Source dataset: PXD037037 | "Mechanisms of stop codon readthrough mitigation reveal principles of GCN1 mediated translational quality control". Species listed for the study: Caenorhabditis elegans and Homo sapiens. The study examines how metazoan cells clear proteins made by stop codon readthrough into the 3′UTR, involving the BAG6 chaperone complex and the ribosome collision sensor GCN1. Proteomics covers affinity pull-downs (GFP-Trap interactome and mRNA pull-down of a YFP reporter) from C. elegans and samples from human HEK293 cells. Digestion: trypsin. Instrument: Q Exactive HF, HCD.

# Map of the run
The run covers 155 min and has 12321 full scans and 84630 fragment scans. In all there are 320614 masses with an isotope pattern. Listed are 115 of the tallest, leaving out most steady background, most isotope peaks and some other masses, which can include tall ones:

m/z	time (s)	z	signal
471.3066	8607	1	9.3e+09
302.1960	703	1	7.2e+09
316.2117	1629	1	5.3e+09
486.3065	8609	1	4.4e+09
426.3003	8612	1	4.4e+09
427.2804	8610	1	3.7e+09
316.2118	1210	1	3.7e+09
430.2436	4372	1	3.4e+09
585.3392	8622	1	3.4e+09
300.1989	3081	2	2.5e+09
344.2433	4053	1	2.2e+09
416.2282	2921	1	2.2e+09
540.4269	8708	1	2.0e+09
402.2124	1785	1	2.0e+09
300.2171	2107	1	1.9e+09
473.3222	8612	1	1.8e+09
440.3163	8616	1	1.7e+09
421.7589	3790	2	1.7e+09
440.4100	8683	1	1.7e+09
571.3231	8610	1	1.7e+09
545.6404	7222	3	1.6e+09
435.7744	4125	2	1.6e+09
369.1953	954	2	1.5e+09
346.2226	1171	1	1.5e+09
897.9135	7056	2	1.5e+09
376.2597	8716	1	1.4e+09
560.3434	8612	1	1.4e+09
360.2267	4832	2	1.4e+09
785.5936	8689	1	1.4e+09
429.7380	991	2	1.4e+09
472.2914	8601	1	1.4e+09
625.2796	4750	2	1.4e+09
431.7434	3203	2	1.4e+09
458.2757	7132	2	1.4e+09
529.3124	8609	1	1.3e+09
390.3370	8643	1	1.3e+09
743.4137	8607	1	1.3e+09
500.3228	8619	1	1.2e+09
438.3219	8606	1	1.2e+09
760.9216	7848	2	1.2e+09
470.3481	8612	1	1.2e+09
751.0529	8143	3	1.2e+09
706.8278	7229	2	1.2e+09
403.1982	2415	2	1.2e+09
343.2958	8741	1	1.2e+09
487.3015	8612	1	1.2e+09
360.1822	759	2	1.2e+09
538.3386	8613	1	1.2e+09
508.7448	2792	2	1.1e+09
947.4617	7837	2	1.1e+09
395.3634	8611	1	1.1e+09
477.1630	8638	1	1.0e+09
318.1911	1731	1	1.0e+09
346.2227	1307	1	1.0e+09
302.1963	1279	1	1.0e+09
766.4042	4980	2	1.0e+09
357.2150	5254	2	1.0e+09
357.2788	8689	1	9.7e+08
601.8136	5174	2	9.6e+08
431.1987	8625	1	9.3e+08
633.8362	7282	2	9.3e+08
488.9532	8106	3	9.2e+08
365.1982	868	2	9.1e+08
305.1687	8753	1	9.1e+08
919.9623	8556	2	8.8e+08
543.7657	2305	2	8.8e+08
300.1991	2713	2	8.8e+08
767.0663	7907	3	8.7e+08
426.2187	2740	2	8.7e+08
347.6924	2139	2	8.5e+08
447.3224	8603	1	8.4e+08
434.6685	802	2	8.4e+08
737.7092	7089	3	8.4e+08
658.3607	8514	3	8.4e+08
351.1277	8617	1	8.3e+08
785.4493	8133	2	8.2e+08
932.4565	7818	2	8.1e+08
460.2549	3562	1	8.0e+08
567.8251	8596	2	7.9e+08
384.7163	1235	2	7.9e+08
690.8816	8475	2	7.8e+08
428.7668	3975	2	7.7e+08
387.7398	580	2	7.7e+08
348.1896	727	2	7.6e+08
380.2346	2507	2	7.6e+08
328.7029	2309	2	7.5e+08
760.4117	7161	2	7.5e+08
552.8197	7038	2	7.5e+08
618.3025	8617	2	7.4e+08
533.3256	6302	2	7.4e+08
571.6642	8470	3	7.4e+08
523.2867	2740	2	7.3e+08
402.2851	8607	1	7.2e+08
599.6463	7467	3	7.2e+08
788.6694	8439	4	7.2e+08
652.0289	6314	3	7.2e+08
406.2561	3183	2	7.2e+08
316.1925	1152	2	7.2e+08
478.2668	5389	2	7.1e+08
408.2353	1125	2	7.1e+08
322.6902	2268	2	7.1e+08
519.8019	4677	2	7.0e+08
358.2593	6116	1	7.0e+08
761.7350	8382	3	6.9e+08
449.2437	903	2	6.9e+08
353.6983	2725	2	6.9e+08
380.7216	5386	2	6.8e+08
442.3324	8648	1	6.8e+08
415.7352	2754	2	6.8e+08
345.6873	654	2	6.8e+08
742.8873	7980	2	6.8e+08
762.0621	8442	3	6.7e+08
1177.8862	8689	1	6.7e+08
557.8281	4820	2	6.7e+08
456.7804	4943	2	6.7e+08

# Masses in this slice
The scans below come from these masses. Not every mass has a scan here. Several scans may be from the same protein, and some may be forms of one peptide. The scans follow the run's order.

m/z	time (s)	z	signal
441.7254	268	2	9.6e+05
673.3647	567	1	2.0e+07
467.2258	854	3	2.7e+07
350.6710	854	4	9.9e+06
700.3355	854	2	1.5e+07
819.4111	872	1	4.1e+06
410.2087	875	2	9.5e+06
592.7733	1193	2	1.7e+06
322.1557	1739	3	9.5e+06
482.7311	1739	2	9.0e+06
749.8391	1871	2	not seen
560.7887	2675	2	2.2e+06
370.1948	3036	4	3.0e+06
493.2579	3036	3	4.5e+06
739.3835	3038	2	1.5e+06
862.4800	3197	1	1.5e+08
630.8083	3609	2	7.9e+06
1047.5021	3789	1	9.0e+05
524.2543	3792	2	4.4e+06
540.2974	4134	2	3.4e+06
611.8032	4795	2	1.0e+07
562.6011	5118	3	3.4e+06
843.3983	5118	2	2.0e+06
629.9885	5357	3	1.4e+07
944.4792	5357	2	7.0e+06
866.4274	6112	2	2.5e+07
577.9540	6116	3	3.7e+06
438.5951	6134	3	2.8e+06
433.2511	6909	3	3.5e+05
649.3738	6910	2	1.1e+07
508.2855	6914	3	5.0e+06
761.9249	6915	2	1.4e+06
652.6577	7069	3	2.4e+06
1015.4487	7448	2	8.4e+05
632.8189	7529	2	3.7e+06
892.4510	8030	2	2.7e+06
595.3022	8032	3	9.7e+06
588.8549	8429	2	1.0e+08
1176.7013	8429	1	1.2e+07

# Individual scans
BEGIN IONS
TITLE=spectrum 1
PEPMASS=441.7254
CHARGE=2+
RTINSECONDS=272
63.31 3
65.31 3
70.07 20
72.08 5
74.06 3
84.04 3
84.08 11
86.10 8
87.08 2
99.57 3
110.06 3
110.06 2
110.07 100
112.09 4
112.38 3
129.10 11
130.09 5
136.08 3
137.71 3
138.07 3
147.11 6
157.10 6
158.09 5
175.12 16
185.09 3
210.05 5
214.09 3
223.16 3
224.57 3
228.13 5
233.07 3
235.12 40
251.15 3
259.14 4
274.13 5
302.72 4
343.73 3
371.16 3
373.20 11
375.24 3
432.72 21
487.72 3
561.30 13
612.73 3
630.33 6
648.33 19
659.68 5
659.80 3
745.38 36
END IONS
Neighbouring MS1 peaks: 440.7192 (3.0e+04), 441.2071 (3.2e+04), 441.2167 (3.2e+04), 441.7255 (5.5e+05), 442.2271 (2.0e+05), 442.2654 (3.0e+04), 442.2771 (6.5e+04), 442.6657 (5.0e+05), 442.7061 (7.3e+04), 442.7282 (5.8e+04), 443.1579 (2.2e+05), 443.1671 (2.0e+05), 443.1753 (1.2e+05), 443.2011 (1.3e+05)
Explained peaks: {"175.12": "y(1) +R", "375.24": "y(3) +VT", "561.30": "y(5) +GE", "648.33": "y(6) +S", "745.38": "y(7) +P", "373.20": "y(7)++", "235.12": "b(2) +HP", "158.09": "y(1)-NH3", "259.14": "y(2)-NH3", "630.33": "y(6)-H2O", "432.72": "precursor-H2O++", "157.10": "int PS-CO", "185.09": "int PS", "371.16": "int PSGE", "70.07": "imm. P", "72.08": "imm. V", "74.06": "imm. T", "84.04": "imm. E-H2O", "110.07": "imm. H", "112.09": "imm. R-NH3"}
Leading candidate: HPSGEVTR
Reliability: high
Source protein: Vang-like protein (vang-1, H2KY90)

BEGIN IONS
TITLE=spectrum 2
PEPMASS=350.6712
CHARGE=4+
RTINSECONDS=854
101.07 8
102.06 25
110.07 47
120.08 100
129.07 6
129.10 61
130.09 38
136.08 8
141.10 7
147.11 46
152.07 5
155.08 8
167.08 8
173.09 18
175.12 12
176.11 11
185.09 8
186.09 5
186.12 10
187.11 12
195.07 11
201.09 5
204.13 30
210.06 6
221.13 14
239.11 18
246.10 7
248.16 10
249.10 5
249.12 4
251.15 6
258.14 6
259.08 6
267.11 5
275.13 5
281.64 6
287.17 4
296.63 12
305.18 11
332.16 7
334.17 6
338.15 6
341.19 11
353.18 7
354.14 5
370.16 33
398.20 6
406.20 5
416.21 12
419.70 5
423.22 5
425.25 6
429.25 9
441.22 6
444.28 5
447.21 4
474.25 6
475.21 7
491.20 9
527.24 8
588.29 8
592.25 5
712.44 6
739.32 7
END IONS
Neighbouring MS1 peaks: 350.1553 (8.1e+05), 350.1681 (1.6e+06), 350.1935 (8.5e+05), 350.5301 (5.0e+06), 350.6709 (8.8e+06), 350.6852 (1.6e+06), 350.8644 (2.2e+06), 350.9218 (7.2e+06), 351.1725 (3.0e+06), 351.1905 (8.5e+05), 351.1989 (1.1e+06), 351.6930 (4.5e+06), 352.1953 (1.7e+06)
Explained peaks: {"147.11": "y(1) +K", "204.13": "y(2) +G", "305.18": "y(3) +T", "249.12": "b(2) +FT", "739.32": "b(6)", "370.16": "b(6)++", "419.70": "b(7)++ +V", "129.10": "y(1)-H2O", "130.09": "y(1)-NH3", "186.12": "y(2)-H2O", "187.11": "y(2)-NH3", "287.17": "y(3)-H2O", "416.21": "y(4)-NH3", "221.13": "a(2)", "239.11": "int TH", "354.14": "int THD", "491.20": "int HTHD", "101.07": "imm. Q", "102.06": "imm. E", "110.07": "imm. H", "120.08": "imm. F"}
Leading candidate: FTHTHDVEQTGK
Reliability: very high
Source protein: Laminin-like protein epi-1 (epi-1, Q21313)

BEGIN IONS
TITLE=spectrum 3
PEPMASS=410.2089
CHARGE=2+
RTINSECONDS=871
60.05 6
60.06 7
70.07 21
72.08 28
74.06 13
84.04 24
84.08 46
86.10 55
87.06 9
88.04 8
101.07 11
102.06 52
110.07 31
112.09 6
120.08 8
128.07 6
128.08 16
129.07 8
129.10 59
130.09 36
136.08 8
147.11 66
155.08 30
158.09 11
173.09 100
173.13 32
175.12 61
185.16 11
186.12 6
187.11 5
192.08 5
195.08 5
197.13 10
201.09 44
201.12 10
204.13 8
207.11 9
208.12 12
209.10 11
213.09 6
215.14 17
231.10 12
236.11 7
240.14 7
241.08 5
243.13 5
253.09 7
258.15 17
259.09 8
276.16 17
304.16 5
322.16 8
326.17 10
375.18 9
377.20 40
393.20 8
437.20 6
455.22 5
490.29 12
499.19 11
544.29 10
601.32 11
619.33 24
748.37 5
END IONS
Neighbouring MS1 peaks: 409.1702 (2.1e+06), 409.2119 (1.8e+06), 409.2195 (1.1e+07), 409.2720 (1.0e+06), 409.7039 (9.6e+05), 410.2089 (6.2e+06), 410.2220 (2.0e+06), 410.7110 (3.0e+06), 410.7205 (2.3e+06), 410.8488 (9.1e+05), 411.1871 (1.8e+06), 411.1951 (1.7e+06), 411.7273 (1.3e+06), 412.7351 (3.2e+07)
Explained peaks: {"147.11": "y(1) +K", "276.16": "y(2) +E", "377.20": "y(3) +T", "490.29": "y(4) +I", "619.33": "y(5) +E", "748.37": "y(6) +E", "201.09": "b(2) +AE", "129.10": "y(1)-H2O", "130.09": "y(1)-NH3", "258.15": "y(2)-H2O", "601.32": "y(5)-H2O", "173.09": "a(2)", "74.06": "imm. T", "84.04": "imm. E-H2O", "84.08": "imm. K-NH3", "86.10": "imm. L/I", "102.06": "imm. E"}
Leading candidate: AEEITEK
Reliability: very high
Source protein: Laminin-like protein epi-1 (epi-1, Q21313)

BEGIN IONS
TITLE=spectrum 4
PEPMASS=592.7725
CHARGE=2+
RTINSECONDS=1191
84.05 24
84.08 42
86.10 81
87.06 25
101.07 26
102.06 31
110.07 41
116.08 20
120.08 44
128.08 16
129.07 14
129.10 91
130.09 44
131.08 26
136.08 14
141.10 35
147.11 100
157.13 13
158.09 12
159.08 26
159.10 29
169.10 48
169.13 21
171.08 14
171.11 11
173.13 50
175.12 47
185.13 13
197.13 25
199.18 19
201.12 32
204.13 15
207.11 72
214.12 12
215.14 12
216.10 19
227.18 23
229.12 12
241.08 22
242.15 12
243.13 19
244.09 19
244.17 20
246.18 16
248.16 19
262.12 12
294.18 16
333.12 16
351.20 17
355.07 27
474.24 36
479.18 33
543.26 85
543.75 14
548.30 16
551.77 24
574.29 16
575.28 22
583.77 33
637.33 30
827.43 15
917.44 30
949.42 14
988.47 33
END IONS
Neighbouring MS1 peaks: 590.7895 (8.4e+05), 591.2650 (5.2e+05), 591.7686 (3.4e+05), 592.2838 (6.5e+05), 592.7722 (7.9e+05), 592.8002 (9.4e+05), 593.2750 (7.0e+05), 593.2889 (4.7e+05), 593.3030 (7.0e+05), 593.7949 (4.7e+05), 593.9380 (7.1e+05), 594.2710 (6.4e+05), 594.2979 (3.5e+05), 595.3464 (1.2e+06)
Explained peaks: {"147.11": "y(1) +K", "294.18": "y(2) +F", "351.20": "y(3) +G", "637.33": "y(7)", "216.10": "b(2) +QS", "129.10": "y(1)-H2O", "130.09": "y(1)-NH3", "101.07": "a(1)", "583.77": "precursor-H2O++", "84.05": "imm. Q-NH3", "84.08": "imm. K-NH3", "120.08": "imm. F"}
Leading candidate: QSGM(+15.99)QGGTAGFK
Reliability: high
Source protein: Vang-like protein (vang-1, H2KY90)

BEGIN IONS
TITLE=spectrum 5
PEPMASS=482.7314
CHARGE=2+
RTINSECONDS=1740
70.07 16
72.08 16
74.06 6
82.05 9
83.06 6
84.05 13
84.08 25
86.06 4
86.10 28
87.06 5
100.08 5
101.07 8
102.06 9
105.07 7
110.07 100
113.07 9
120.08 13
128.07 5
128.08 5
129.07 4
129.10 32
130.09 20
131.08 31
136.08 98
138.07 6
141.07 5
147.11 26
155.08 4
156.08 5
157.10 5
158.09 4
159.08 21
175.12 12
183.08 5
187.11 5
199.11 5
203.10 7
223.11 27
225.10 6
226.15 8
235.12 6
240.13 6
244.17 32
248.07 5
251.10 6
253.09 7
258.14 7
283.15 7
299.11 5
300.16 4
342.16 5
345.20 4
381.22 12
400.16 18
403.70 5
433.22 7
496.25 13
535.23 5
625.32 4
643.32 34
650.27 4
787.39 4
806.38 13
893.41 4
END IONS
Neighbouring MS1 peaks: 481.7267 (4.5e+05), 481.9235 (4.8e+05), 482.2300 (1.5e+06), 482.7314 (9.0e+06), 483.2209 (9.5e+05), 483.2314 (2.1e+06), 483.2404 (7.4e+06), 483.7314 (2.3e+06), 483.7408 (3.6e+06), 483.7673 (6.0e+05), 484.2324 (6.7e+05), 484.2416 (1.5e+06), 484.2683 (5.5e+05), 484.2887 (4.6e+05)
Explained peaks: {"147.11": "y(1) +K", "244.17": "y(2) +P", "381.22": "y(3) +H", "496.25": "y(4) +D", "643.32": "y(5) +F", "806.38": "y(6) +Y", "403.70": "y(6)++", "893.41": "y(7) +S", "159.08": "b(2) +AS", "129.10": "y(1)-H2O", "130.09": "y(1)-NH3", "226.15": "y(2)-H2O", "141.07": "b(2)-H2O", "131.08": "a(2)", "223.11": "int SY-CO", "225.10": "int DH-CO", "235.12": "int HP", "251.10": "int SY", "253.09": "int DH", "400.16": "int FDH", "70.07": "imm. P", "84.08": "imm. K-NH3", "110.07": "imm. H", "120.08": "imm. F", "136.08": "imm. Y"}
Leading candidate: ASYFDHPK
Reliability: very high
Source protein: Laminin-like protein epi-1 (epi-1, Q21313)

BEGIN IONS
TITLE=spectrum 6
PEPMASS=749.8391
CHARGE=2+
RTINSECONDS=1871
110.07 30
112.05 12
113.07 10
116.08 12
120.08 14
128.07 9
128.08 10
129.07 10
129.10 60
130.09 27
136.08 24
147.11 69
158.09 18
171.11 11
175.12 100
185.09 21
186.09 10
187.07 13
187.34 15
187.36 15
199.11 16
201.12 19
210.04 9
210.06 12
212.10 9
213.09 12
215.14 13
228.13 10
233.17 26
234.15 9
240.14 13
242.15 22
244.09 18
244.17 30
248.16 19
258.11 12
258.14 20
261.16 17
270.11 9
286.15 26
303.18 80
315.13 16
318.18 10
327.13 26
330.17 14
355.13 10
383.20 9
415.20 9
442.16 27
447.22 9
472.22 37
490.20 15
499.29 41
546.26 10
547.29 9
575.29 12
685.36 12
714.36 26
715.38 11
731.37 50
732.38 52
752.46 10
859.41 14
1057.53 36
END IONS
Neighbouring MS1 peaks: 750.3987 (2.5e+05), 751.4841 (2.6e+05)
Explained peaks: {"147.11": "y(1) +K", "234.15": "y(2) +S", "499.29": "y(5) +PPA", "715.38": "y(7) +ES", "859.41": "y(9) +SG", "1057.53": "y(11) +PT", "213.09": "b(2) +DP", "327.13": "b(3) +N", "442.16": "b(4) +D", "129.10": "y(1)-H2O", "130.09": "y(1)-NH3", "472.22": "y(10)-NH3++", "185.09": "a(2)"}
Leading candidate: DPNDPTSGESPPASK
Reliability: high
Source protein: Chloride channel CLIC-like protein 1 (ooc-3, Q9XVW6)

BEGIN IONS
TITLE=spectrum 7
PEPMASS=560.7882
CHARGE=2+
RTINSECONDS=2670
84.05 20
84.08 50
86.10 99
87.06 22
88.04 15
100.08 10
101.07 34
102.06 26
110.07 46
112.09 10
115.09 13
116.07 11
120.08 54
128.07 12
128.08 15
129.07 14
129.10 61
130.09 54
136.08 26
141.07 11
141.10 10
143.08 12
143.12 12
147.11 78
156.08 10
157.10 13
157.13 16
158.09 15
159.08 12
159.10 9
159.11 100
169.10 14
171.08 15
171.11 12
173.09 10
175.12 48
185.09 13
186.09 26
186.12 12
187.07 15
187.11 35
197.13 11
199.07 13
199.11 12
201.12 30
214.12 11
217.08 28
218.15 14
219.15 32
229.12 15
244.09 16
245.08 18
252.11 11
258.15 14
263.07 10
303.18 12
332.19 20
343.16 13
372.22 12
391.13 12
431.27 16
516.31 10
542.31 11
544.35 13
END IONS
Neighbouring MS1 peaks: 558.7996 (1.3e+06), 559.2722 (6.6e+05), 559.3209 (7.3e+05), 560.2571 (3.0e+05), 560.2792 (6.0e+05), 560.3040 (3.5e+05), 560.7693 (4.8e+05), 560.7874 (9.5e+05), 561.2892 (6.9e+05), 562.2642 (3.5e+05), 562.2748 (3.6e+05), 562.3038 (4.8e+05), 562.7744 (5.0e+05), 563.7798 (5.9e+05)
Explained peaks: {"147.11": "y(1) +K", "218.15": "y(2) +A", "332.19": "y(3) +N", "544.35": "y(5) +LV", "187.11": "b(2) +SV", "129.10": "y(1)-H2O", "130.09": "y(1)-NH3", "201.12": "y(2)-NH3", "169.10": "b(2)-H2O", "159.11": "a(2)", "391.13": "int DM(+15.99)Q", "84.05": "imm. Q-NH3", "84.08": "imm. K-NH3", "86.10": "imm. L/I", "87.06": "imm. N", "88.04": "imm. D", "101.07": "imm. Q"}
Leading candidate: SVDM(+15.99)QLVNAK
Reliability: very high
Source protein: Laminin-like protein epi-1 (epi-1, Q21313)

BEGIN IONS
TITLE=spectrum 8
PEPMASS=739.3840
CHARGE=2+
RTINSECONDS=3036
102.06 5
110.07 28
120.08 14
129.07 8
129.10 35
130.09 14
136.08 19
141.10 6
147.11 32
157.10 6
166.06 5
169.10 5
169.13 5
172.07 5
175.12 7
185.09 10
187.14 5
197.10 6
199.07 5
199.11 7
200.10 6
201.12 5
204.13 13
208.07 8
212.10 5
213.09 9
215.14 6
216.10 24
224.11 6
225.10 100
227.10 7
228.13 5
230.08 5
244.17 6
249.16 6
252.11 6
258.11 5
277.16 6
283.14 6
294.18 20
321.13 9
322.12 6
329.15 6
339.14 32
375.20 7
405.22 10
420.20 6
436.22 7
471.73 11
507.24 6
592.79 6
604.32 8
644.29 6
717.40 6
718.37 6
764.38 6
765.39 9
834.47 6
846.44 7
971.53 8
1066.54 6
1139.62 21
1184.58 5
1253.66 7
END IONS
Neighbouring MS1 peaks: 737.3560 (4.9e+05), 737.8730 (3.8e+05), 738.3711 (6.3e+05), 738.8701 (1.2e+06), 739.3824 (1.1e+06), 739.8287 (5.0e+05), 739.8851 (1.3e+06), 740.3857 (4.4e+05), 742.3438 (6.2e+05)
Explained peaks: {"147.11": "y(1) +K", "294.18": "y(2) +F", "834.47": "y(7)", "971.53": "y(8) +H", "1139.62": "y(10) +PA", "1253.66": "y(11) +N", "225.10": "b(2) +SH", "339.14": "b(3) +N", "507.24": "b(5) +PA", "644.29": "b(6) +H", "436.22": "b(8)++ +VQ", "471.73": "b(9)++ +A", "1184.58": "b(11) +LE", "592.79": "b(11)++", "129.10": "y(1)-H2O", "130.09": "y(1)-NH3", "277.16": "y(2)-NH3", "717.40": "y(6)-H2O", "718.37": "y(6)-NH3", "321.13": "b(3)-H2O", "322.12": "b(3)-NH3", "197.10": "a(2)", "141.10": "int PA-CO", "169.10": "int PA", "200.10": "int QA", "212.10": "int NP", "224.11": "int HN-CO", "228.13": "int VQ", "252.11": "int HN", "283.14": "int NPA", "604.32": "int PAHVQA", "102.06": "imm. E", "110.07": "imm. H", "120.08": "imm. F"}
Leading candidate: SHNPAHVQALEFK
Reliability: very high
Source protein: Calponin-homology (CH) domain-containing protein (cpt-2, G5ECS9)

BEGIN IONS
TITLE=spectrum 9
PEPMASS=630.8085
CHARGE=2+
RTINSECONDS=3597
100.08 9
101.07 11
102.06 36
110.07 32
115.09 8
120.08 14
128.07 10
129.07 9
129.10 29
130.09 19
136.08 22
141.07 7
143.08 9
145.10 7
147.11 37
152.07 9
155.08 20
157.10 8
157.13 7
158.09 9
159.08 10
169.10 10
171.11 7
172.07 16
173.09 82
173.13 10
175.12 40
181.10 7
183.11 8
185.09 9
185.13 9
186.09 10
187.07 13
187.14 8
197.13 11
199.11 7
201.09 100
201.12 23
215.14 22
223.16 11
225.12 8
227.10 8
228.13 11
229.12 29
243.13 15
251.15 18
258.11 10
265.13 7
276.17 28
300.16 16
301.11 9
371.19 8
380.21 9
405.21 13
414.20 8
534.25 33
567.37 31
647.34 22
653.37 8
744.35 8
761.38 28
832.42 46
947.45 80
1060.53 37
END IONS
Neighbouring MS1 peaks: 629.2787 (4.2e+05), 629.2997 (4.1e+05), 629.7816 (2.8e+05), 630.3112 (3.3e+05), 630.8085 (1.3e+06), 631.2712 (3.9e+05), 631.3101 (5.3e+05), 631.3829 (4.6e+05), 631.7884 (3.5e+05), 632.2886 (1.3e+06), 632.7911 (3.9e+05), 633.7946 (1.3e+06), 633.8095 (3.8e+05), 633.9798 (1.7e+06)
Explained peaks: {"175.12": "y(1) +R", "276.17": "y(2) +T", "405.21": "y(3) +E", "534.25": "y(4) +E", "647.34": "y(5) +I", "761.38": "y(6) +N", "832.42": "y(7) +A", "947.45": "y(8) +D", "1060.53": "y(9) +I", "201.09": "b(2) +AE", "158.09": "y(1)-NH3", "744.35": "y(6)-NH3", "173.09": "a(2)", "159.08": "int DA-CO", "186.09": "int AN", "187.07": "int DA", "201.12": "int ID-CO", "215.14": "int EI-CO", "225.12": "int EI-H2O", "228.13": "int NI", "229.12": "int ID", "243.13": "int EI", "300.16": "int IDA", "301.11": "int DAN", "414.20": "int IDAN", "102.06": "imm. E"}
Leading candidate: AEIDANIEETR
Reliability: very high
Source protein: Laminin-like protein epi-1 (epi-1, Q21313)

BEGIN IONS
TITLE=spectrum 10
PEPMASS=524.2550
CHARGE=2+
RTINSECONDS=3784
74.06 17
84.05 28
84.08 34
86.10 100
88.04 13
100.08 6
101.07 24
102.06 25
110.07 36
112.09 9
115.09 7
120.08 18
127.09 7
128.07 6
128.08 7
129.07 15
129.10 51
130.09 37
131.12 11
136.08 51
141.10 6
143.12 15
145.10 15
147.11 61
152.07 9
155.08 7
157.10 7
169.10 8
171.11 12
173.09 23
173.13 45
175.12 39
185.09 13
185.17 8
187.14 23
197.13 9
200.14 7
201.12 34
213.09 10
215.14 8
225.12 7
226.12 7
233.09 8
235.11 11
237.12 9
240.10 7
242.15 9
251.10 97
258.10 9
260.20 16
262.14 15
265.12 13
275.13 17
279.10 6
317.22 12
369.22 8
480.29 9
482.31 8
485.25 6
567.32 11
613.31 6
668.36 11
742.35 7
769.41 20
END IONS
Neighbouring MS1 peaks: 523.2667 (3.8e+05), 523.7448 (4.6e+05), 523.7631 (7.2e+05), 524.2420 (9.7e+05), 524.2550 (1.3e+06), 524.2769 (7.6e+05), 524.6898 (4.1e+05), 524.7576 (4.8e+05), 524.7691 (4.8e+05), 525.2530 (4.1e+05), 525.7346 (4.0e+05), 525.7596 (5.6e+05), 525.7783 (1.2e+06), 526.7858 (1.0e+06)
Explained peaks: {"147.11": "y(1) +K", "260.20": "y(2) +L", "317.22": "y(3) +G", "480.29": "y(4) +Y", "567.32": "y(5) +S", "668.36": "y(6) +T", "769.41": "y(7) +T", "279.10": "b(2) +DY", "129.10": "y(1)-H2O", "130.09": "y(1)-NH3", "88.04": "a(1)", "251.10": "a(2)", "74.06": "imm. T", "84.08": "imm. K-NH3", "86.10": "imm. L/I", "136.08": "imm. Y"}
Leading candidate: DYTTSYGLK
Reliability: very high
Source protein: Laminin-like protein epi-1 (epi-1, Q21313)

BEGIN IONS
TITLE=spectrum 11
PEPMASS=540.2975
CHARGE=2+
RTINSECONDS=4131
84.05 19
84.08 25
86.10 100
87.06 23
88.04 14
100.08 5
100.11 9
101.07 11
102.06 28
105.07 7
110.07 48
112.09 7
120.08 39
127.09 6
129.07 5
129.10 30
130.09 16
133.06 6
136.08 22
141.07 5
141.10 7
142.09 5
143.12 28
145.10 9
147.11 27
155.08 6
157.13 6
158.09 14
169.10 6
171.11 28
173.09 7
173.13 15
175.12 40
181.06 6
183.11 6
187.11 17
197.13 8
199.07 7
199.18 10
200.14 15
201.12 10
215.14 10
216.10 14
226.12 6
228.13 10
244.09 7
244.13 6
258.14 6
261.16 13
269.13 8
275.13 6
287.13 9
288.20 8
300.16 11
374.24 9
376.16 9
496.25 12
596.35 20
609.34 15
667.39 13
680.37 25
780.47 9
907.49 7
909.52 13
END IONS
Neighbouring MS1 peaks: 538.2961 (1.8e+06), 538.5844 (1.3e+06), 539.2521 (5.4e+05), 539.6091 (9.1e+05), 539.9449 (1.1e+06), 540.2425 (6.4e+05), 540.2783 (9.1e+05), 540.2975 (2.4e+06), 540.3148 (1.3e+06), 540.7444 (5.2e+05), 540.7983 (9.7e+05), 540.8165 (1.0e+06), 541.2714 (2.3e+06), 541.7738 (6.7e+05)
Explained peaks: {"175.12": "y(1) +R", "496.25": "y(4) +SYA", "609.34": "y(5) +I", "680.37": "y(6) +A", "907.49": "y(8) +NL", "173.09": "b(2) +AT", "287.13": "b(3) +N", "158.09": "y(1)-NH3", "155.08": "b(2)-H2O", "269.13": "b(3)-H2O", "145.10": "a(2)", "86.10": "imm. L/I", "87.06": "imm. N", "112.09": "imm. R-NH3", "136.08": "imm. Y"}
Leading candidate: ATNLAISYAR
Reliability: very high
Source protein: Calponin-homology (CH) domain-containing protein (cpt-2, G5ECS9)

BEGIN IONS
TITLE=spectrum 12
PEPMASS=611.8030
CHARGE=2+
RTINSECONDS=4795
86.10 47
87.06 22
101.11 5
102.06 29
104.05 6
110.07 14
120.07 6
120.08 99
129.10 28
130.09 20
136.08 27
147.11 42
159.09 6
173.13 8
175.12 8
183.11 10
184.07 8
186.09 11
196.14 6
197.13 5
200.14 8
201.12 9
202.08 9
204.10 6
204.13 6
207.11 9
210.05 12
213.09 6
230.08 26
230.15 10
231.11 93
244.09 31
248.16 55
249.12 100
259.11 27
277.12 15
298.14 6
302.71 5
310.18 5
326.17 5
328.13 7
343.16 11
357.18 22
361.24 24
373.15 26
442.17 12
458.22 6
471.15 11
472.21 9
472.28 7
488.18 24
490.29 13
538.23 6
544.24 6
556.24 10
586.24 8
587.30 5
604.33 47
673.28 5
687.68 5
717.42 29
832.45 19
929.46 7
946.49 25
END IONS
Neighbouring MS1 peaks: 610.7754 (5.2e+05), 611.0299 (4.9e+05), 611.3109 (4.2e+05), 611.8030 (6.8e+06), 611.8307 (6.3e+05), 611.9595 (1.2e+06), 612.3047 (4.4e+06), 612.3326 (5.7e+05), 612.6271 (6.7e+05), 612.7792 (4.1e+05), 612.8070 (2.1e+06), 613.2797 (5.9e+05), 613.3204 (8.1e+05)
Explained peaks: {"147.11": "y(1) +K", "248.16": "y(2) +T", "361.24": "y(3) +I", "490.29": "y(4) +E", "604.33": "y(5) +N", "717.42": "y(6) +I", "832.45": "y(7) +D", "946.49": "y(8) +N", "277.12": "b(2) +EF", "129.10": "y(1)-H2O", "130.09": "y(1)-NH3", "230.15": "y(2)-H2O", "472.28": "y(4)-H2O", "587.30": "y(5)-NH3", "929.46": "y(8)-NH3", "259.11": "b(2)-H2O", "373.15": "b(3)-H2O", "488.18": "b(4)-H2O", "102.06": "a(1)", "249.12": "a(2)", "202.08": "int ND-CO", "230.08": "int ND", "244.09": "int NE", "343.16": "int NDI", "357.18": "int INE", "472.21": "int DINE", "86.10": "imm. L/I", "87.06": "imm. N", "101.11": "imm. K", "120.08": "imm. F"}
Leading candidate: EFNDINEITK
Reliability: very high
Source protein: Laminin-like protein epi-1 (epi-1, Q21313)

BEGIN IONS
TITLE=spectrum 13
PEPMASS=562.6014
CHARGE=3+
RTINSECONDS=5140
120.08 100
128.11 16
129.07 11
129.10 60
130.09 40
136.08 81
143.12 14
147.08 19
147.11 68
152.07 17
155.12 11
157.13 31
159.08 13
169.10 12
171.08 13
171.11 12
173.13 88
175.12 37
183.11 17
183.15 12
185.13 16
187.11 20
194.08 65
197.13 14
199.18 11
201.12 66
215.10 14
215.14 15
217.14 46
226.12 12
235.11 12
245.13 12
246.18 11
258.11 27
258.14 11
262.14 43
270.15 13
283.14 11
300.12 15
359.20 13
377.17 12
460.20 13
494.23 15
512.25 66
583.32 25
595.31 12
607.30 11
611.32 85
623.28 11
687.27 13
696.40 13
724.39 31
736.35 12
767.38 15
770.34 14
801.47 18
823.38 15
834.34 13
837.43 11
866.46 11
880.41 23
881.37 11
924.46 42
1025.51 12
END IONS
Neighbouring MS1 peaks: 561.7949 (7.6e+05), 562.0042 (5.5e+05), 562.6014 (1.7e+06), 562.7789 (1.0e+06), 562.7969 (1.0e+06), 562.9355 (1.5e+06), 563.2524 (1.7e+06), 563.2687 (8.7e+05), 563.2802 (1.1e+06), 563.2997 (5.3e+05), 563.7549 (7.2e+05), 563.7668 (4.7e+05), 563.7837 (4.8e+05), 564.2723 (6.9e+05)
Explained peaks: {"147.11": "y(1) +K", "262.14": "y(2) +D", "377.17": "y(3) +D", "687.27": "y(5) +YM(+15.99)", "834.34": "y(6) +F", "512.25": "b(4)", "611.32": "b(5) +V", "770.34": "b(12)++", "129.10": "y(1)-H2O", "130.09": "y(1)-NH3", "460.20": "y(4)-CH4SO", "583.32": "a(5)", "120.08": "imm. F", "136.08": "imm. Y"}
Leading candidate: ERPEVIQFYM(+15.99)DDK
Reliability: very high
Source protein: Laminin-like protein epi-1 (epi-1, Q21313)

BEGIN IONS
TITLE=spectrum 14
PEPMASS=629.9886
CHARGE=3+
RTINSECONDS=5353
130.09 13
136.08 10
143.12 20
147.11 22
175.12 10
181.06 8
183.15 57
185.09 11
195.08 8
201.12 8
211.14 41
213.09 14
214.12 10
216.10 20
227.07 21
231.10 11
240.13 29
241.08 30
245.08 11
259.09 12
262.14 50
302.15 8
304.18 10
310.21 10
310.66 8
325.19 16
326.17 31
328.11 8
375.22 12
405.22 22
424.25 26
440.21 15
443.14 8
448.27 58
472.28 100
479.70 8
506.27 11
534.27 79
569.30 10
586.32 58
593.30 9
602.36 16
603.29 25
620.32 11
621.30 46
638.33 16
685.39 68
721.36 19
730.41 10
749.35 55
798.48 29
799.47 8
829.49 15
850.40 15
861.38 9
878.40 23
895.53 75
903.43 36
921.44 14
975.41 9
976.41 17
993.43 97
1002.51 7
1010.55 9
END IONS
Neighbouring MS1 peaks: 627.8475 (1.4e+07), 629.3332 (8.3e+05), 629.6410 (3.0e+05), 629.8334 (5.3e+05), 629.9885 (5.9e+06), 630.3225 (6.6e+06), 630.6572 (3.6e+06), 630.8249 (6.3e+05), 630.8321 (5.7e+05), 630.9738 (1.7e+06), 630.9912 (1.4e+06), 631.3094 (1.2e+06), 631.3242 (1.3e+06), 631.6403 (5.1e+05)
Explained peaks: {"147.11": "y(1) +K", "262.14": "y(2) +D", "375.22": "y(3) +I", "472.28": "y(4) +P", "586.32": "y(5) +N", "685.39": "y(6) +V", "798.48": "y(7) +L", "895.53": "y(8) +P", "448.27": "y(8)++", "1010.55": "y(9) +D", "304.18": "b(2) +RF", "405.22": "b(3) +T", "534.27": "b(4) +E", "621.30": "b(5) +S", "749.35": "b(6) +Q", "878.40": "b(7) +E", "993.43": "b(8) +D", "130.09": "y(1)-NH3", "569.30": "y(5)-NH3", "603.29": "b(5)-H2O", "302.15": "b(5)-H2O++", "861.38": "b(7)-NH3", "975.41": "b(8)-H2O", "976.41": "b(8)-NH3", "506.27": "a(4)", "721.36": "a(6)", "850.40": "a(7)", "183.15": "int PL-CO", "185.09": "int DP-CO", "211.14": "int PL", "213.09": "int DP", "214.12": "int VN", "216.10": "int SQ", "227.07": "int ED-H2O", "231.10": "int TE", "245.08": "int ED", "310.21": "int PLV", "325.19": "int NPI", "326.17": "int DPL", "424.25": "int PLVN", "440.21": "int NPID"}
Leading candidate: RFTESQEDPLVNPIDK
Reliability: very high
Source protein: G protein gamma domain-containing protein (gpc-2, G5ECT6)

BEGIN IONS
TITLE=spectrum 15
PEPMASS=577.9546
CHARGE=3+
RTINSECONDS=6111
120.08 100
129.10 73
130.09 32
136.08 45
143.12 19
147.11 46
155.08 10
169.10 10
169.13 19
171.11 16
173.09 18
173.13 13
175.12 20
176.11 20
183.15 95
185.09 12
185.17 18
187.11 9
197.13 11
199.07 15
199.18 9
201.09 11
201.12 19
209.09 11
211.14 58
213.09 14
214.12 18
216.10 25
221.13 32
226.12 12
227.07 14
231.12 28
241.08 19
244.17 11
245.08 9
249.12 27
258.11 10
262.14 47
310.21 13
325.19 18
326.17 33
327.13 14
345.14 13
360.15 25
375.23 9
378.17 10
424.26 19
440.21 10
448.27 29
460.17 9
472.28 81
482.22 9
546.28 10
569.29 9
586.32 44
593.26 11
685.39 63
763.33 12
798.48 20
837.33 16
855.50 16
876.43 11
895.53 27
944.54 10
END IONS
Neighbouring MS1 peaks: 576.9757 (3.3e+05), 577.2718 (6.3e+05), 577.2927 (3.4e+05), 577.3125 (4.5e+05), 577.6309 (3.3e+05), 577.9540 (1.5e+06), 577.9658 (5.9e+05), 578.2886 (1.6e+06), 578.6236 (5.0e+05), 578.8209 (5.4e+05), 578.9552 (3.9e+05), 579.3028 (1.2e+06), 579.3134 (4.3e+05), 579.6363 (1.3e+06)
Relative to scan 14, this peptide measures about 156.10 Da lighter. Shared peaks include that scan's y(2), y(3), y(4), y(5), y(6), y(7), y(8) and y(8)++. Moved by the same mass: scan 14's b(3) to 249.12 (b(2) here), b(4) to 378.17 (b(3) here), b(6) to 593.26 (b(5) here), b(8) to 837.33 (b(7) here).
Explained peaks: {"147.11": "y(1) +K", "262.14": "y(2) +D", "375.23": "y(3) +I", "472.28": "y(4) +P", "586.32": "y(5) +N", "685.39": "y(6) +V", "798.48": "y(7) +L", "895.53": "y(8) +P", "448.27": "y(8)++", "249.12": "b(2) +FT", "378.17": "b(3) +E", "593.26": "b(5) +SQ", "837.33": "b(7) +ED", "129.10": "y(1)-H2O", "130.09": "y(1)-NH3", "569.29": "y(5)-NH3", "231.12": "b(2)-H2O", "360.15": "b(3)-H2O", "221.13": "a(2)", "183.15": "int PL-CO", "185.09": "int DP-CO", "211.14": "int PL", "213.09": "int DP", "214.12": "int VN", "216.10": "int SQ", "227.07": "int ED-H2O", "245.08": "int ED", "258.11": "int QE", "310.21": "int PLV", "325.19": "int NPI", "326.17": "int DPL", "327.13": "int ESQ-H2O", "345.14": "int ESQ", "424.26": "int PLVN", "440.21": "int NPID", "460.17": "int SQED", "120.08": "imm. F"}
Leading candidate: FTESQEDPLVNPIDK
Reliability: very high
Source protein: G protein gamma domain-containing protein (gpc-2, G5ECT6)

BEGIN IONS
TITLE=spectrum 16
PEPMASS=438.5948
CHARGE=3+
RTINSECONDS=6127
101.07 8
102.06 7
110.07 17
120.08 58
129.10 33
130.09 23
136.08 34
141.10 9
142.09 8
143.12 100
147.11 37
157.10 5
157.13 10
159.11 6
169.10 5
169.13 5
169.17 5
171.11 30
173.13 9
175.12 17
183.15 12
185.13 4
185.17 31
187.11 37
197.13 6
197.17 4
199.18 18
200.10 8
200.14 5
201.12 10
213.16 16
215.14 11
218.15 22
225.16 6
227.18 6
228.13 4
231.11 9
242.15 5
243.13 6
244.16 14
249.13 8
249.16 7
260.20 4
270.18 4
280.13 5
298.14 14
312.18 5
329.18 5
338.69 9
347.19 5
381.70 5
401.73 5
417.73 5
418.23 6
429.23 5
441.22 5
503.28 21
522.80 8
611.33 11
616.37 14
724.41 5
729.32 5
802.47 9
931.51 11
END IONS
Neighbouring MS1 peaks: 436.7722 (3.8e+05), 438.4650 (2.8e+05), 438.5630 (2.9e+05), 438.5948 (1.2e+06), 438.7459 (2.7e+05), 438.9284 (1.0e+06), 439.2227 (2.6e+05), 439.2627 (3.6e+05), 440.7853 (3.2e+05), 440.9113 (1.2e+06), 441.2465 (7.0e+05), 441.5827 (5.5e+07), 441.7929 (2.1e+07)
Explained peaks: {"147.11": "y(1) +K", "218.15": "y(2) +A", "347.19": "y(3) +E", "503.28": "y(5) +GV", "616.37": "y(6) +I", "802.47": "y(7) +K(+58.01)", "401.73": "y(7)++", "931.51": "y(8) +E", "522.80": "y(9)++ +L", "171.11": "b(2) +GI", "270.18": "b(3) +V", "129.10": "y(1)-H2O", "130.09": "y(1)-NH3", "200.14": "y(2)-H2O", "201.12": "y(2)-NH3", "329.18": "y(3)-H2O", "429.23": "y(4)-NH3", "143.12": "a(2)", "102.06": "imm. E"}
Leading candidate: GIVLEK(+58.01)IGVEAK
Reliability: moderate
Source protein: Small ribosomal subunit protein uS12 (rps-23, Q19877), if the peptide is right

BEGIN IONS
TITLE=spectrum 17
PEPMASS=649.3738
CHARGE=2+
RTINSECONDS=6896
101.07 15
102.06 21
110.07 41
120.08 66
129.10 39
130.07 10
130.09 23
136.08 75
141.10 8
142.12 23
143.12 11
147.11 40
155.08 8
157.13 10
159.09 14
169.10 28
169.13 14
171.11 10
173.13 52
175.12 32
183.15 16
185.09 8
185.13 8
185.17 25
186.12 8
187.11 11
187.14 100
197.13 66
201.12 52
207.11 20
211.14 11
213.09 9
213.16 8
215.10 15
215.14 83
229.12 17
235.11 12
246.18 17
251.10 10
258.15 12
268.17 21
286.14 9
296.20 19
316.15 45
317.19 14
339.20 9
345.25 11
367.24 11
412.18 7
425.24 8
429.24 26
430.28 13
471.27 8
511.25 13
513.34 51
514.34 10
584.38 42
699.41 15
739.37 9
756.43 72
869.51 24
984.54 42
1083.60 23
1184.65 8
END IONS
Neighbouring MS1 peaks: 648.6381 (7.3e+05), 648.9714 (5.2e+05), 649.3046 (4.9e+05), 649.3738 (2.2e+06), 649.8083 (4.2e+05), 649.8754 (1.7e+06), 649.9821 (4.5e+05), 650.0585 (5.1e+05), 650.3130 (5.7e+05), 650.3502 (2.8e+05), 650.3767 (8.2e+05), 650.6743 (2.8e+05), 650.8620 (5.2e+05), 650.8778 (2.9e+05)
Explained peaks: {"147.11": "y(1) +K", "246.18": "y(2) +V", "345.25": "y(3) +V", "513.34": "y(5) +PA", "584.38": "y(6) +A", "699.41": "y(7) +D", "756.43": "y(8) +G", "869.51": "y(9) +L", "984.54": "y(10) +D", "1083.60": "y(11) +V", "1184.65": "y(12) +T", "215.14": "b(2) +IT", "429.24": "b(4) +VD", "129.10": "y(1)-H2O", "130.09": "y(1)-NH3", "197.13": "b(2)-H2O", "296.20": "b(3)-H2O", "187.14": "a(2)", "141.10": "int AP-CO", "143.12": "int LG-CO", "169.10": "int AP", "171.11": "int LG", "173.13": "int TV-CO", "187.11": "int VD-CO", "201.12": "int TV", "215.10": "int VD", "268.17": "int PAV", "286.14": "int DLG", "316.15": "int TVD", "339.20": "int APAV", "367.24": "int PAVV"}
Leading candidate: ITVDLGDAPAVVK
Reliability: very high
Source protein: Laminin-like protein epi-1 (epi-1, Q21313)

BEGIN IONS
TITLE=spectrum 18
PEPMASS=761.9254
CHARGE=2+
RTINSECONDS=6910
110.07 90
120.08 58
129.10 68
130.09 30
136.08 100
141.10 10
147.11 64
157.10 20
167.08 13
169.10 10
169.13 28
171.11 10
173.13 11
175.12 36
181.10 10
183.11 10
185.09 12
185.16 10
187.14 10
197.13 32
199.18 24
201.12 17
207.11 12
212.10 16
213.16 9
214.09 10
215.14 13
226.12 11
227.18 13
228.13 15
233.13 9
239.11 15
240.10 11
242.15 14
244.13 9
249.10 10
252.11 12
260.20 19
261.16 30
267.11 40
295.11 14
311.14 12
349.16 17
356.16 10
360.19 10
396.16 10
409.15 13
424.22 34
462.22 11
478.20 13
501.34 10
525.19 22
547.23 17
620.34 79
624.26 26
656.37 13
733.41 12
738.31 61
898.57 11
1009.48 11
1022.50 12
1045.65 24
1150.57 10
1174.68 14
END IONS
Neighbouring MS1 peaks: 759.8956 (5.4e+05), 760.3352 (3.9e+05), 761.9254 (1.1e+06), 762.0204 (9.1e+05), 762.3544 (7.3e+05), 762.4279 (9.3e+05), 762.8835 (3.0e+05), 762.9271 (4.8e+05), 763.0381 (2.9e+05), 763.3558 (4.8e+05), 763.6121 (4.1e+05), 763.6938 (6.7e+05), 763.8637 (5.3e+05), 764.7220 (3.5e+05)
Explained peaks: {"147.11": "y(1) +K", "260.20": "y(2) +I", "501.34": "y(4) +QL", "898.57": "y(9)", "1174.68": "y(11) +EF", "656.37": "y(12)++ +H", "212.10": "b(2) +PN", "349.16": "b(3) +H", "478.20": "b(4) +E", "462.22": "b(9)++", "1022.50": "b(10) +V", "1150.57": "b(11) +Q", "129.10": "y(1)-H2O", "130.09": "y(1)-NH3", "228.13": "int AGV", "242.15": "int GLA", "110.07": "imm. H", "120.08": "imm. F"}
Leading candidate: PNHEFGLAGVQLIK
Reliability: very high
Source protein: Laminin-like protein epi-1 (epi-1, Q21313)

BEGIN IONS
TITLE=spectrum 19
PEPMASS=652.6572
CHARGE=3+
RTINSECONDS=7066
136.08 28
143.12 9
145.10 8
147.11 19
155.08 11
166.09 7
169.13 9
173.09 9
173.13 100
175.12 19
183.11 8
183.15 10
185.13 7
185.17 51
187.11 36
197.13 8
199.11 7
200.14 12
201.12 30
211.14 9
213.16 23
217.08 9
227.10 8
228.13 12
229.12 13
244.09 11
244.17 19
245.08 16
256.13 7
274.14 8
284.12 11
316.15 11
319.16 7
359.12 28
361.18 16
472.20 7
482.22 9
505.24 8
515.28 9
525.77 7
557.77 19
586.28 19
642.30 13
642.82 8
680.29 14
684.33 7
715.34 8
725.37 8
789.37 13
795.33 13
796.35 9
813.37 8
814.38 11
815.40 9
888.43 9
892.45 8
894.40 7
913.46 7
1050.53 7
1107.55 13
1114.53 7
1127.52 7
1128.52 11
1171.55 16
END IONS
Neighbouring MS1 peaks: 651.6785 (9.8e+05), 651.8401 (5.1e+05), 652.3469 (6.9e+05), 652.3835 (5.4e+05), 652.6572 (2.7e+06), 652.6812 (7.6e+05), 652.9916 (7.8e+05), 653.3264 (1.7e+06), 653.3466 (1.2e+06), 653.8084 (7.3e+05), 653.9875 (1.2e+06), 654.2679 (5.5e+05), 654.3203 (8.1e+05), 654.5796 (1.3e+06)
Explained peaks: {"147.11": "y(1) +K", "244.17": "y(2) +P", "505.24": "y(4) +M(+15.99)N", "642.30": "y(5) +H", "789.37": "y(6) +F", "1114.53": "y(9) +PEV", "557.77": "y(9)++", "1171.55": "y(10) +G", "586.28": "y(10)++", "642.82": "y(11)++ +L", "201.12": "b(2) +SL", "316.15": "b(3) +D", "725.37": "y(6)-CH4SO", "525.77": "y(9)-CH4SO++", "183.11": "b(2)-H2O", "173.13": "a(2)", "284.12": "int GPE", "359.12": "int DEN", "472.20": "int LDEN"}
Leading candidate: SLDENLLGPEVFHM(+15.99)NPK
Reliability: very high
Source protein: Calponin-homology (CH) domain-containing protein (cpt-2, G5ECS9)

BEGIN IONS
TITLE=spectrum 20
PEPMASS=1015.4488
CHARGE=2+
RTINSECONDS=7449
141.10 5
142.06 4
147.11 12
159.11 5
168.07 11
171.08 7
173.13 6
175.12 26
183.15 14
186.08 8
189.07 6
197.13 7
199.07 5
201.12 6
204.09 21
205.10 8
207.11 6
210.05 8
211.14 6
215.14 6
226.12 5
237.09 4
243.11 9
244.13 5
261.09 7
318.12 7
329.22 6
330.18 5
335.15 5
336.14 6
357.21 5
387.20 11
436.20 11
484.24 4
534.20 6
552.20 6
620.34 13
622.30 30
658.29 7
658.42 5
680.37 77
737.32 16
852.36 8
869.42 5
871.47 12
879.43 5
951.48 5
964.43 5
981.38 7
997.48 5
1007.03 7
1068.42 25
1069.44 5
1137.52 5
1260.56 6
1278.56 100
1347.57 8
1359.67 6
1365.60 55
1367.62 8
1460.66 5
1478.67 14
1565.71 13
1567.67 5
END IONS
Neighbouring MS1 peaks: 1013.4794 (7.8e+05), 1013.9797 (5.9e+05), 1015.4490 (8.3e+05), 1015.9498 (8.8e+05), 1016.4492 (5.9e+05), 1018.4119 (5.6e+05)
Explained peaks: {"175.12": "y(1) +R", "335.15": "y(2) +C(+57.02)", "436.20": "y(3) +T", "622.30": "y(5) +SV", "737.32": "y(6) +D", "852.36": "y(7) +D", "981.38": "y(8) +E", "1068.42": "y(9) +S", "1278.56": "y(11) +PI", "1365.60": "y(12) +S", "1478.67": "y(13) +L", "1565.71": "y(14) +S", "205.10": "b(2) +FG", "336.14": "b(3) +M", "552.20": "b(5) +ES", "318.12": "y(2)-NH3", "1260.56": "y(11)-H2O", "1347.57": "y(12)-H2O", "1460.66": "y(13)-H2O", "534.20": "b(5)-H2O", "173.13": "int SL-CO", "183.15": "int PI-CO", "189.07": "int GM", "201.12": "int SL", "211.14": "int PI", "261.09": "int ME"}
Leading candidate: FGMESLSPISEDDSVTC(+57.02)R
Reliability: very high
Source protein: Laminin-like protein epi-1 (epi-1, Q21313)

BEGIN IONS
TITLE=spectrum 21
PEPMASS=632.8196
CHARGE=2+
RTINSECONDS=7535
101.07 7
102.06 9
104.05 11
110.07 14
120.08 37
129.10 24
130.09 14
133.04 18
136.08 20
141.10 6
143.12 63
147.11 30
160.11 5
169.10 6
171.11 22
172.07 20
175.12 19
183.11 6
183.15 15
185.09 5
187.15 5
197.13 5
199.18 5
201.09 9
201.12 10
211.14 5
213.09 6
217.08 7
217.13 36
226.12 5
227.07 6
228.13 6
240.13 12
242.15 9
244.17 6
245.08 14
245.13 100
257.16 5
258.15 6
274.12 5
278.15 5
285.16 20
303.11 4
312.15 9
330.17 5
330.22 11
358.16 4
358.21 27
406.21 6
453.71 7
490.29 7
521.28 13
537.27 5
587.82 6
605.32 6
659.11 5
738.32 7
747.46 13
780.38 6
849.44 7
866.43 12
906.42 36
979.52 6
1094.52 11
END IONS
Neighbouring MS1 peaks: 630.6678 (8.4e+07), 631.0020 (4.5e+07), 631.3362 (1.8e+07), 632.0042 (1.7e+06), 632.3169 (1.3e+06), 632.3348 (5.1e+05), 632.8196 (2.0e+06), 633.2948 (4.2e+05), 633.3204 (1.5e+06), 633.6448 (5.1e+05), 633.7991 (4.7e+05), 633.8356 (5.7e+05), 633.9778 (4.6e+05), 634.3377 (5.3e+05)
Explained peaks: {"147.11": "y(1) +K", "490.29": "y(4) +TLE", "605.32": "y(5) +D", "849.44": "y(7) +ML", "1094.52": "y(10) +GGM", "171.11": "b(2) +GI", "228.13": "b(3) +G", "285.16": "b(4) +G", "129.10": "y(1)-H2O", "130.09": "y(1)-NH3", "258.15": "y(2)-H2O", "143.12": "a(2)", "257.16": "a(4)", "102.06": "imm. E", "104.05": "imm. M"}
Leading candidate: GIGGMMLDTLEK
Reliability: very high
Source protein: N-alpha-acetyltransferase 40 (CELE_Y38A10A.7, Q95X11)

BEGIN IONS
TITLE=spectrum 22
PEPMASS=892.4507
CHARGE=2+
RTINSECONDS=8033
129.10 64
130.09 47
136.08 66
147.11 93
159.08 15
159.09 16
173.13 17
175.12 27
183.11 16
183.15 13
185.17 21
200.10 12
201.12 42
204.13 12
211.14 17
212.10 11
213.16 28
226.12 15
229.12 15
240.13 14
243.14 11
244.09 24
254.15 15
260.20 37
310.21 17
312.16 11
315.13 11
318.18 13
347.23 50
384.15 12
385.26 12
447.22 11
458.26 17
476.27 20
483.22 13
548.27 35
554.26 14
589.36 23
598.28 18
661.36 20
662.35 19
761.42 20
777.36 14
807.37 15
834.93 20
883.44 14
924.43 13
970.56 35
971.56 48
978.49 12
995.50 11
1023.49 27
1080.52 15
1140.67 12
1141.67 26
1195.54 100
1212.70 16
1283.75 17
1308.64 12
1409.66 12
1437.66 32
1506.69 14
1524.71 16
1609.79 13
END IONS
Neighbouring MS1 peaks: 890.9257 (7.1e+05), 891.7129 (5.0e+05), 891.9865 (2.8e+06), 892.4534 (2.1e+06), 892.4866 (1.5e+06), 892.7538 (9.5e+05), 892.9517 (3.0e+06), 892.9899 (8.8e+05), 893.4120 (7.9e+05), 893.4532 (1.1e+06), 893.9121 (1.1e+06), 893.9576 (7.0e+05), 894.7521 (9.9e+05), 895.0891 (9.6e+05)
Explained peaks: {"147.11": "y(1) +K", "260.20": "y(2) +L", "347.23": "y(3) +S", "476.27": "y(4) +E", "589.36": "y(5) +I", "761.42": "y(7) +GD", "834.93": "y(14)++", "229.12": "b(2) +DL", "777.36": "b(6)", "924.43": "b(7) +F", "1023.49": "b(8) +V", "1080.52": "b(9) +G", "1195.54": "b(10) +D", "598.28": "b(10)++", "1308.64": "b(11) +I", "1437.66": "b(12) +E", "1524.71": "b(13) +S", "129.10": "y(1)-H2O", "130.09": "y(1)-NH3", "458.26": "y(4)-H2O", "1506.69": "b(13)-H2O", "201.12": "a(2)", "995.50": "a(8)", "883.44": "precursor-H2O++", "243.14": "int IE", "136.08": "imm. Y"}
Leading candidate: DLYNRDFVGDIESLK
Reliability: very high
Source protein: Laminin-like protein epi-1 (epi-1, Q21313)
Apparently also in the isolation window: GTVDGAAAGLPLVLTENGK (2+), giving b(2) 159.08, y(2) 204.13, y(3) 318.18, y(4) 447.22, y(5) 548.27, y(6) 661.36, y(9) 970.56, y(11) 1140.67

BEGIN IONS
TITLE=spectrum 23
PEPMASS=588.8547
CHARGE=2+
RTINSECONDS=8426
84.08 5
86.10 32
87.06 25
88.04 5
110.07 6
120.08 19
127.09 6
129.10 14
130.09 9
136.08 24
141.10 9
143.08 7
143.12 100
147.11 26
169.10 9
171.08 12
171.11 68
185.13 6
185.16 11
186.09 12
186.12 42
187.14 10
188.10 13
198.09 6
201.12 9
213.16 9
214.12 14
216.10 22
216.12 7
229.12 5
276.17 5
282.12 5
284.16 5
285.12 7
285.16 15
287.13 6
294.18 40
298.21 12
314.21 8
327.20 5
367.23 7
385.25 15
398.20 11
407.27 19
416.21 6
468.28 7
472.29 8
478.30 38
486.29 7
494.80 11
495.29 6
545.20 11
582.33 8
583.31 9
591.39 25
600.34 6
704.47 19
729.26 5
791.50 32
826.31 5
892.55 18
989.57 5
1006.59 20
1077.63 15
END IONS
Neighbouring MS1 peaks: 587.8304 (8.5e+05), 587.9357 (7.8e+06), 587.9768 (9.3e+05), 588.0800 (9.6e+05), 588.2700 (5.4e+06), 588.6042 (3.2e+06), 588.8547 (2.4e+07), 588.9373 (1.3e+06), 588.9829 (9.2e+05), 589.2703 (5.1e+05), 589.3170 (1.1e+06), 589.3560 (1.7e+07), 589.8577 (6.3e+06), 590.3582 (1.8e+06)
Explained peaks: {"147.11": "y(1) +K", "294.18": "y(2) +F", "407.27": "y(3) +L", "478.30": "y(4) +A", "591.39": "y(5) +I", "704.47": "y(6) +L", "791.50": "y(7) +S", "892.55": "y(8) +T", "1006.59": "y(9) +N", "1077.63": "y(10) +A", "171.11": "b(2) +VA", "285.16": "b(3) +N", "129.10": "y(1)-H2O", "130.09": "y(1)-NH3", "276.17": "y(2)-H2O", "989.57": "y(9)-NH3", "494.80": "y(9)-H2O++", "495.29": "y(9)-NH3++", "143.12": "a(2)", "185.13": "int IA", "186.09": "int AN", "188.10": "int NT-CO", "198.09": "int NT-H2O", "201.12": "int SL", "216.10": "int NT", "287.13": "int ANT", "298.21": "int LIA", "314.21": "int SLI", "385.25": "int SLIA", "416.21": "int NTSL", "84.08": "imm. K-NH3", "86.10": "imm. L/I", "87.06": "imm. N", "120.08": "imm. F"}
Leading candidate: VANTSLIALFK
Reliability: very high
Source protein: Small ribosomal subunit protein uS12 (rps-23, Q19877)

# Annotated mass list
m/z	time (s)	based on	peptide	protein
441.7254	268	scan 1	HPSGEVTR	vang-1
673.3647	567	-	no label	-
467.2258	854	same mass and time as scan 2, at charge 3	FTHTHDVEQTGK	epi-1
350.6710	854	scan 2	FTHTHDVEQTGK	epi-1
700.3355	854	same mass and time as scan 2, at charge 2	FTHTHDVEQTGK	epi-1
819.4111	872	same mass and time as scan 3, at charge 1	AEEITEK	epi-1
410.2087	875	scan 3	AEEITEK	epi-1
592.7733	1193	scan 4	QSGM(+15.99)QGGTAGFK	vang-1
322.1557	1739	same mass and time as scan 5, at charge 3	ASYFDHPK	epi-1
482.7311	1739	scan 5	ASYFDHPK	epi-1
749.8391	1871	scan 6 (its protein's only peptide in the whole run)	DPNDPTSGESPPASK	ooc-3 (rests on one peptide)
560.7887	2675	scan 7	SVDM(+15.99)QLVNAK	epi-1
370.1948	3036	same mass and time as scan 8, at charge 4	SHNPAHVQALEFK	cpt-2
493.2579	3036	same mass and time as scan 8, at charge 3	SHNPAHVQALEFK	cpt-2
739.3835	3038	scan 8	SHNPAHVQALEFK	cpt-2
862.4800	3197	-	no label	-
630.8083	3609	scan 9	AEIDANIEETR	epi-1
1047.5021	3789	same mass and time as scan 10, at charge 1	DYTTSYGLK	epi-1
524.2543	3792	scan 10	DYTTSYGLK	epi-1
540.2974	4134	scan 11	ATNLAISYAR	cpt-2
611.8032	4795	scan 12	EFNDINEITK	epi-1
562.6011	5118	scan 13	ERPEVIQFYM(+15.99)DDK	epi-1
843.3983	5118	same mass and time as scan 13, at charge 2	ERPEVIQFYM(+15.99)DDK	epi-1
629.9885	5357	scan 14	RFTESQEDPLVNPIDK	gpc-2
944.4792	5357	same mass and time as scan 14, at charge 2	RFTESQEDPLVNPIDK	gpc-2
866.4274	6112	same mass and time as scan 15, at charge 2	FTESQEDPLVNPIDK	gpc-2
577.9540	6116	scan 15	FTESQEDPLVNPIDK	gpc-2
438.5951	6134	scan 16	GIVLEK(+58.01)IGVEAK (uncertain)	rps-23, if the peptide is right
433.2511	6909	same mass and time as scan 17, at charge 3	ITVDLGDAPAVVK	epi-1
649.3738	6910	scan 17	ITVDLGDAPAVVK	epi-1
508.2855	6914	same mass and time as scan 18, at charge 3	PNHEFGLAGVQLIK	epi-1
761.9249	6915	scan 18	PNHEFGLAGVQLIK	epi-1
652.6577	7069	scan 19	SLDENLLGPEVFHM(+15.99)NPK	cpt-2
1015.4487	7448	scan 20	FGMESLSPISEDDSVTC(+57.02)R	epi-1
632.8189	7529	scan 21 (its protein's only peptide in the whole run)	GIGGMMLDTLEK	N-alpha-acetyltransferase 40 (Q95X11) (rests on one peptide)
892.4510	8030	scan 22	DLYNRDFVGDIESLK	epi-1
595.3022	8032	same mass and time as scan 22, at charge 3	DLYNRDFVGDIESLK	epi-1
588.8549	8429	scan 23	VANTSLIALFK	rps-23
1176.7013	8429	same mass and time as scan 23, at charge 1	VANTSLIALFK	rps-23

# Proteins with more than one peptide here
- Scans 1 and 4: 2 peptides of Vang-like protein (vang-1, H2KY90). These scans cover residues 300-311 and 424-431 of its 532 residues.
- Scans 2, 3, 5, 7, 9, 10, 12, 13, 17, 18, 20 and 22: 12 peptides of Laminin-like protein epi-1 (epi-1, Q21313). These scans cover residues 196-213, 932-943, 1163-1176, 1321-1333, 1669-1677, 1761-1768, 2176-2185, 2444-2453, 2597-2607, 2617-2623, 2764-2776 and 2848-2862 of its 3672 residues.
- Scans 8, 11 and 19: 3 peptides of Calponin-homology (CH) domain-containing protein (cpt-2, G5ECS9). These scans cover residues 145-154, 158-174 and 400-412 of its 646 residues.
- Scans 14 and 15: 2 peptides of G protein gamma domain-containing protein (gpc-2, G5ECT6). These scans cover residues 33-48 of its 62 residues.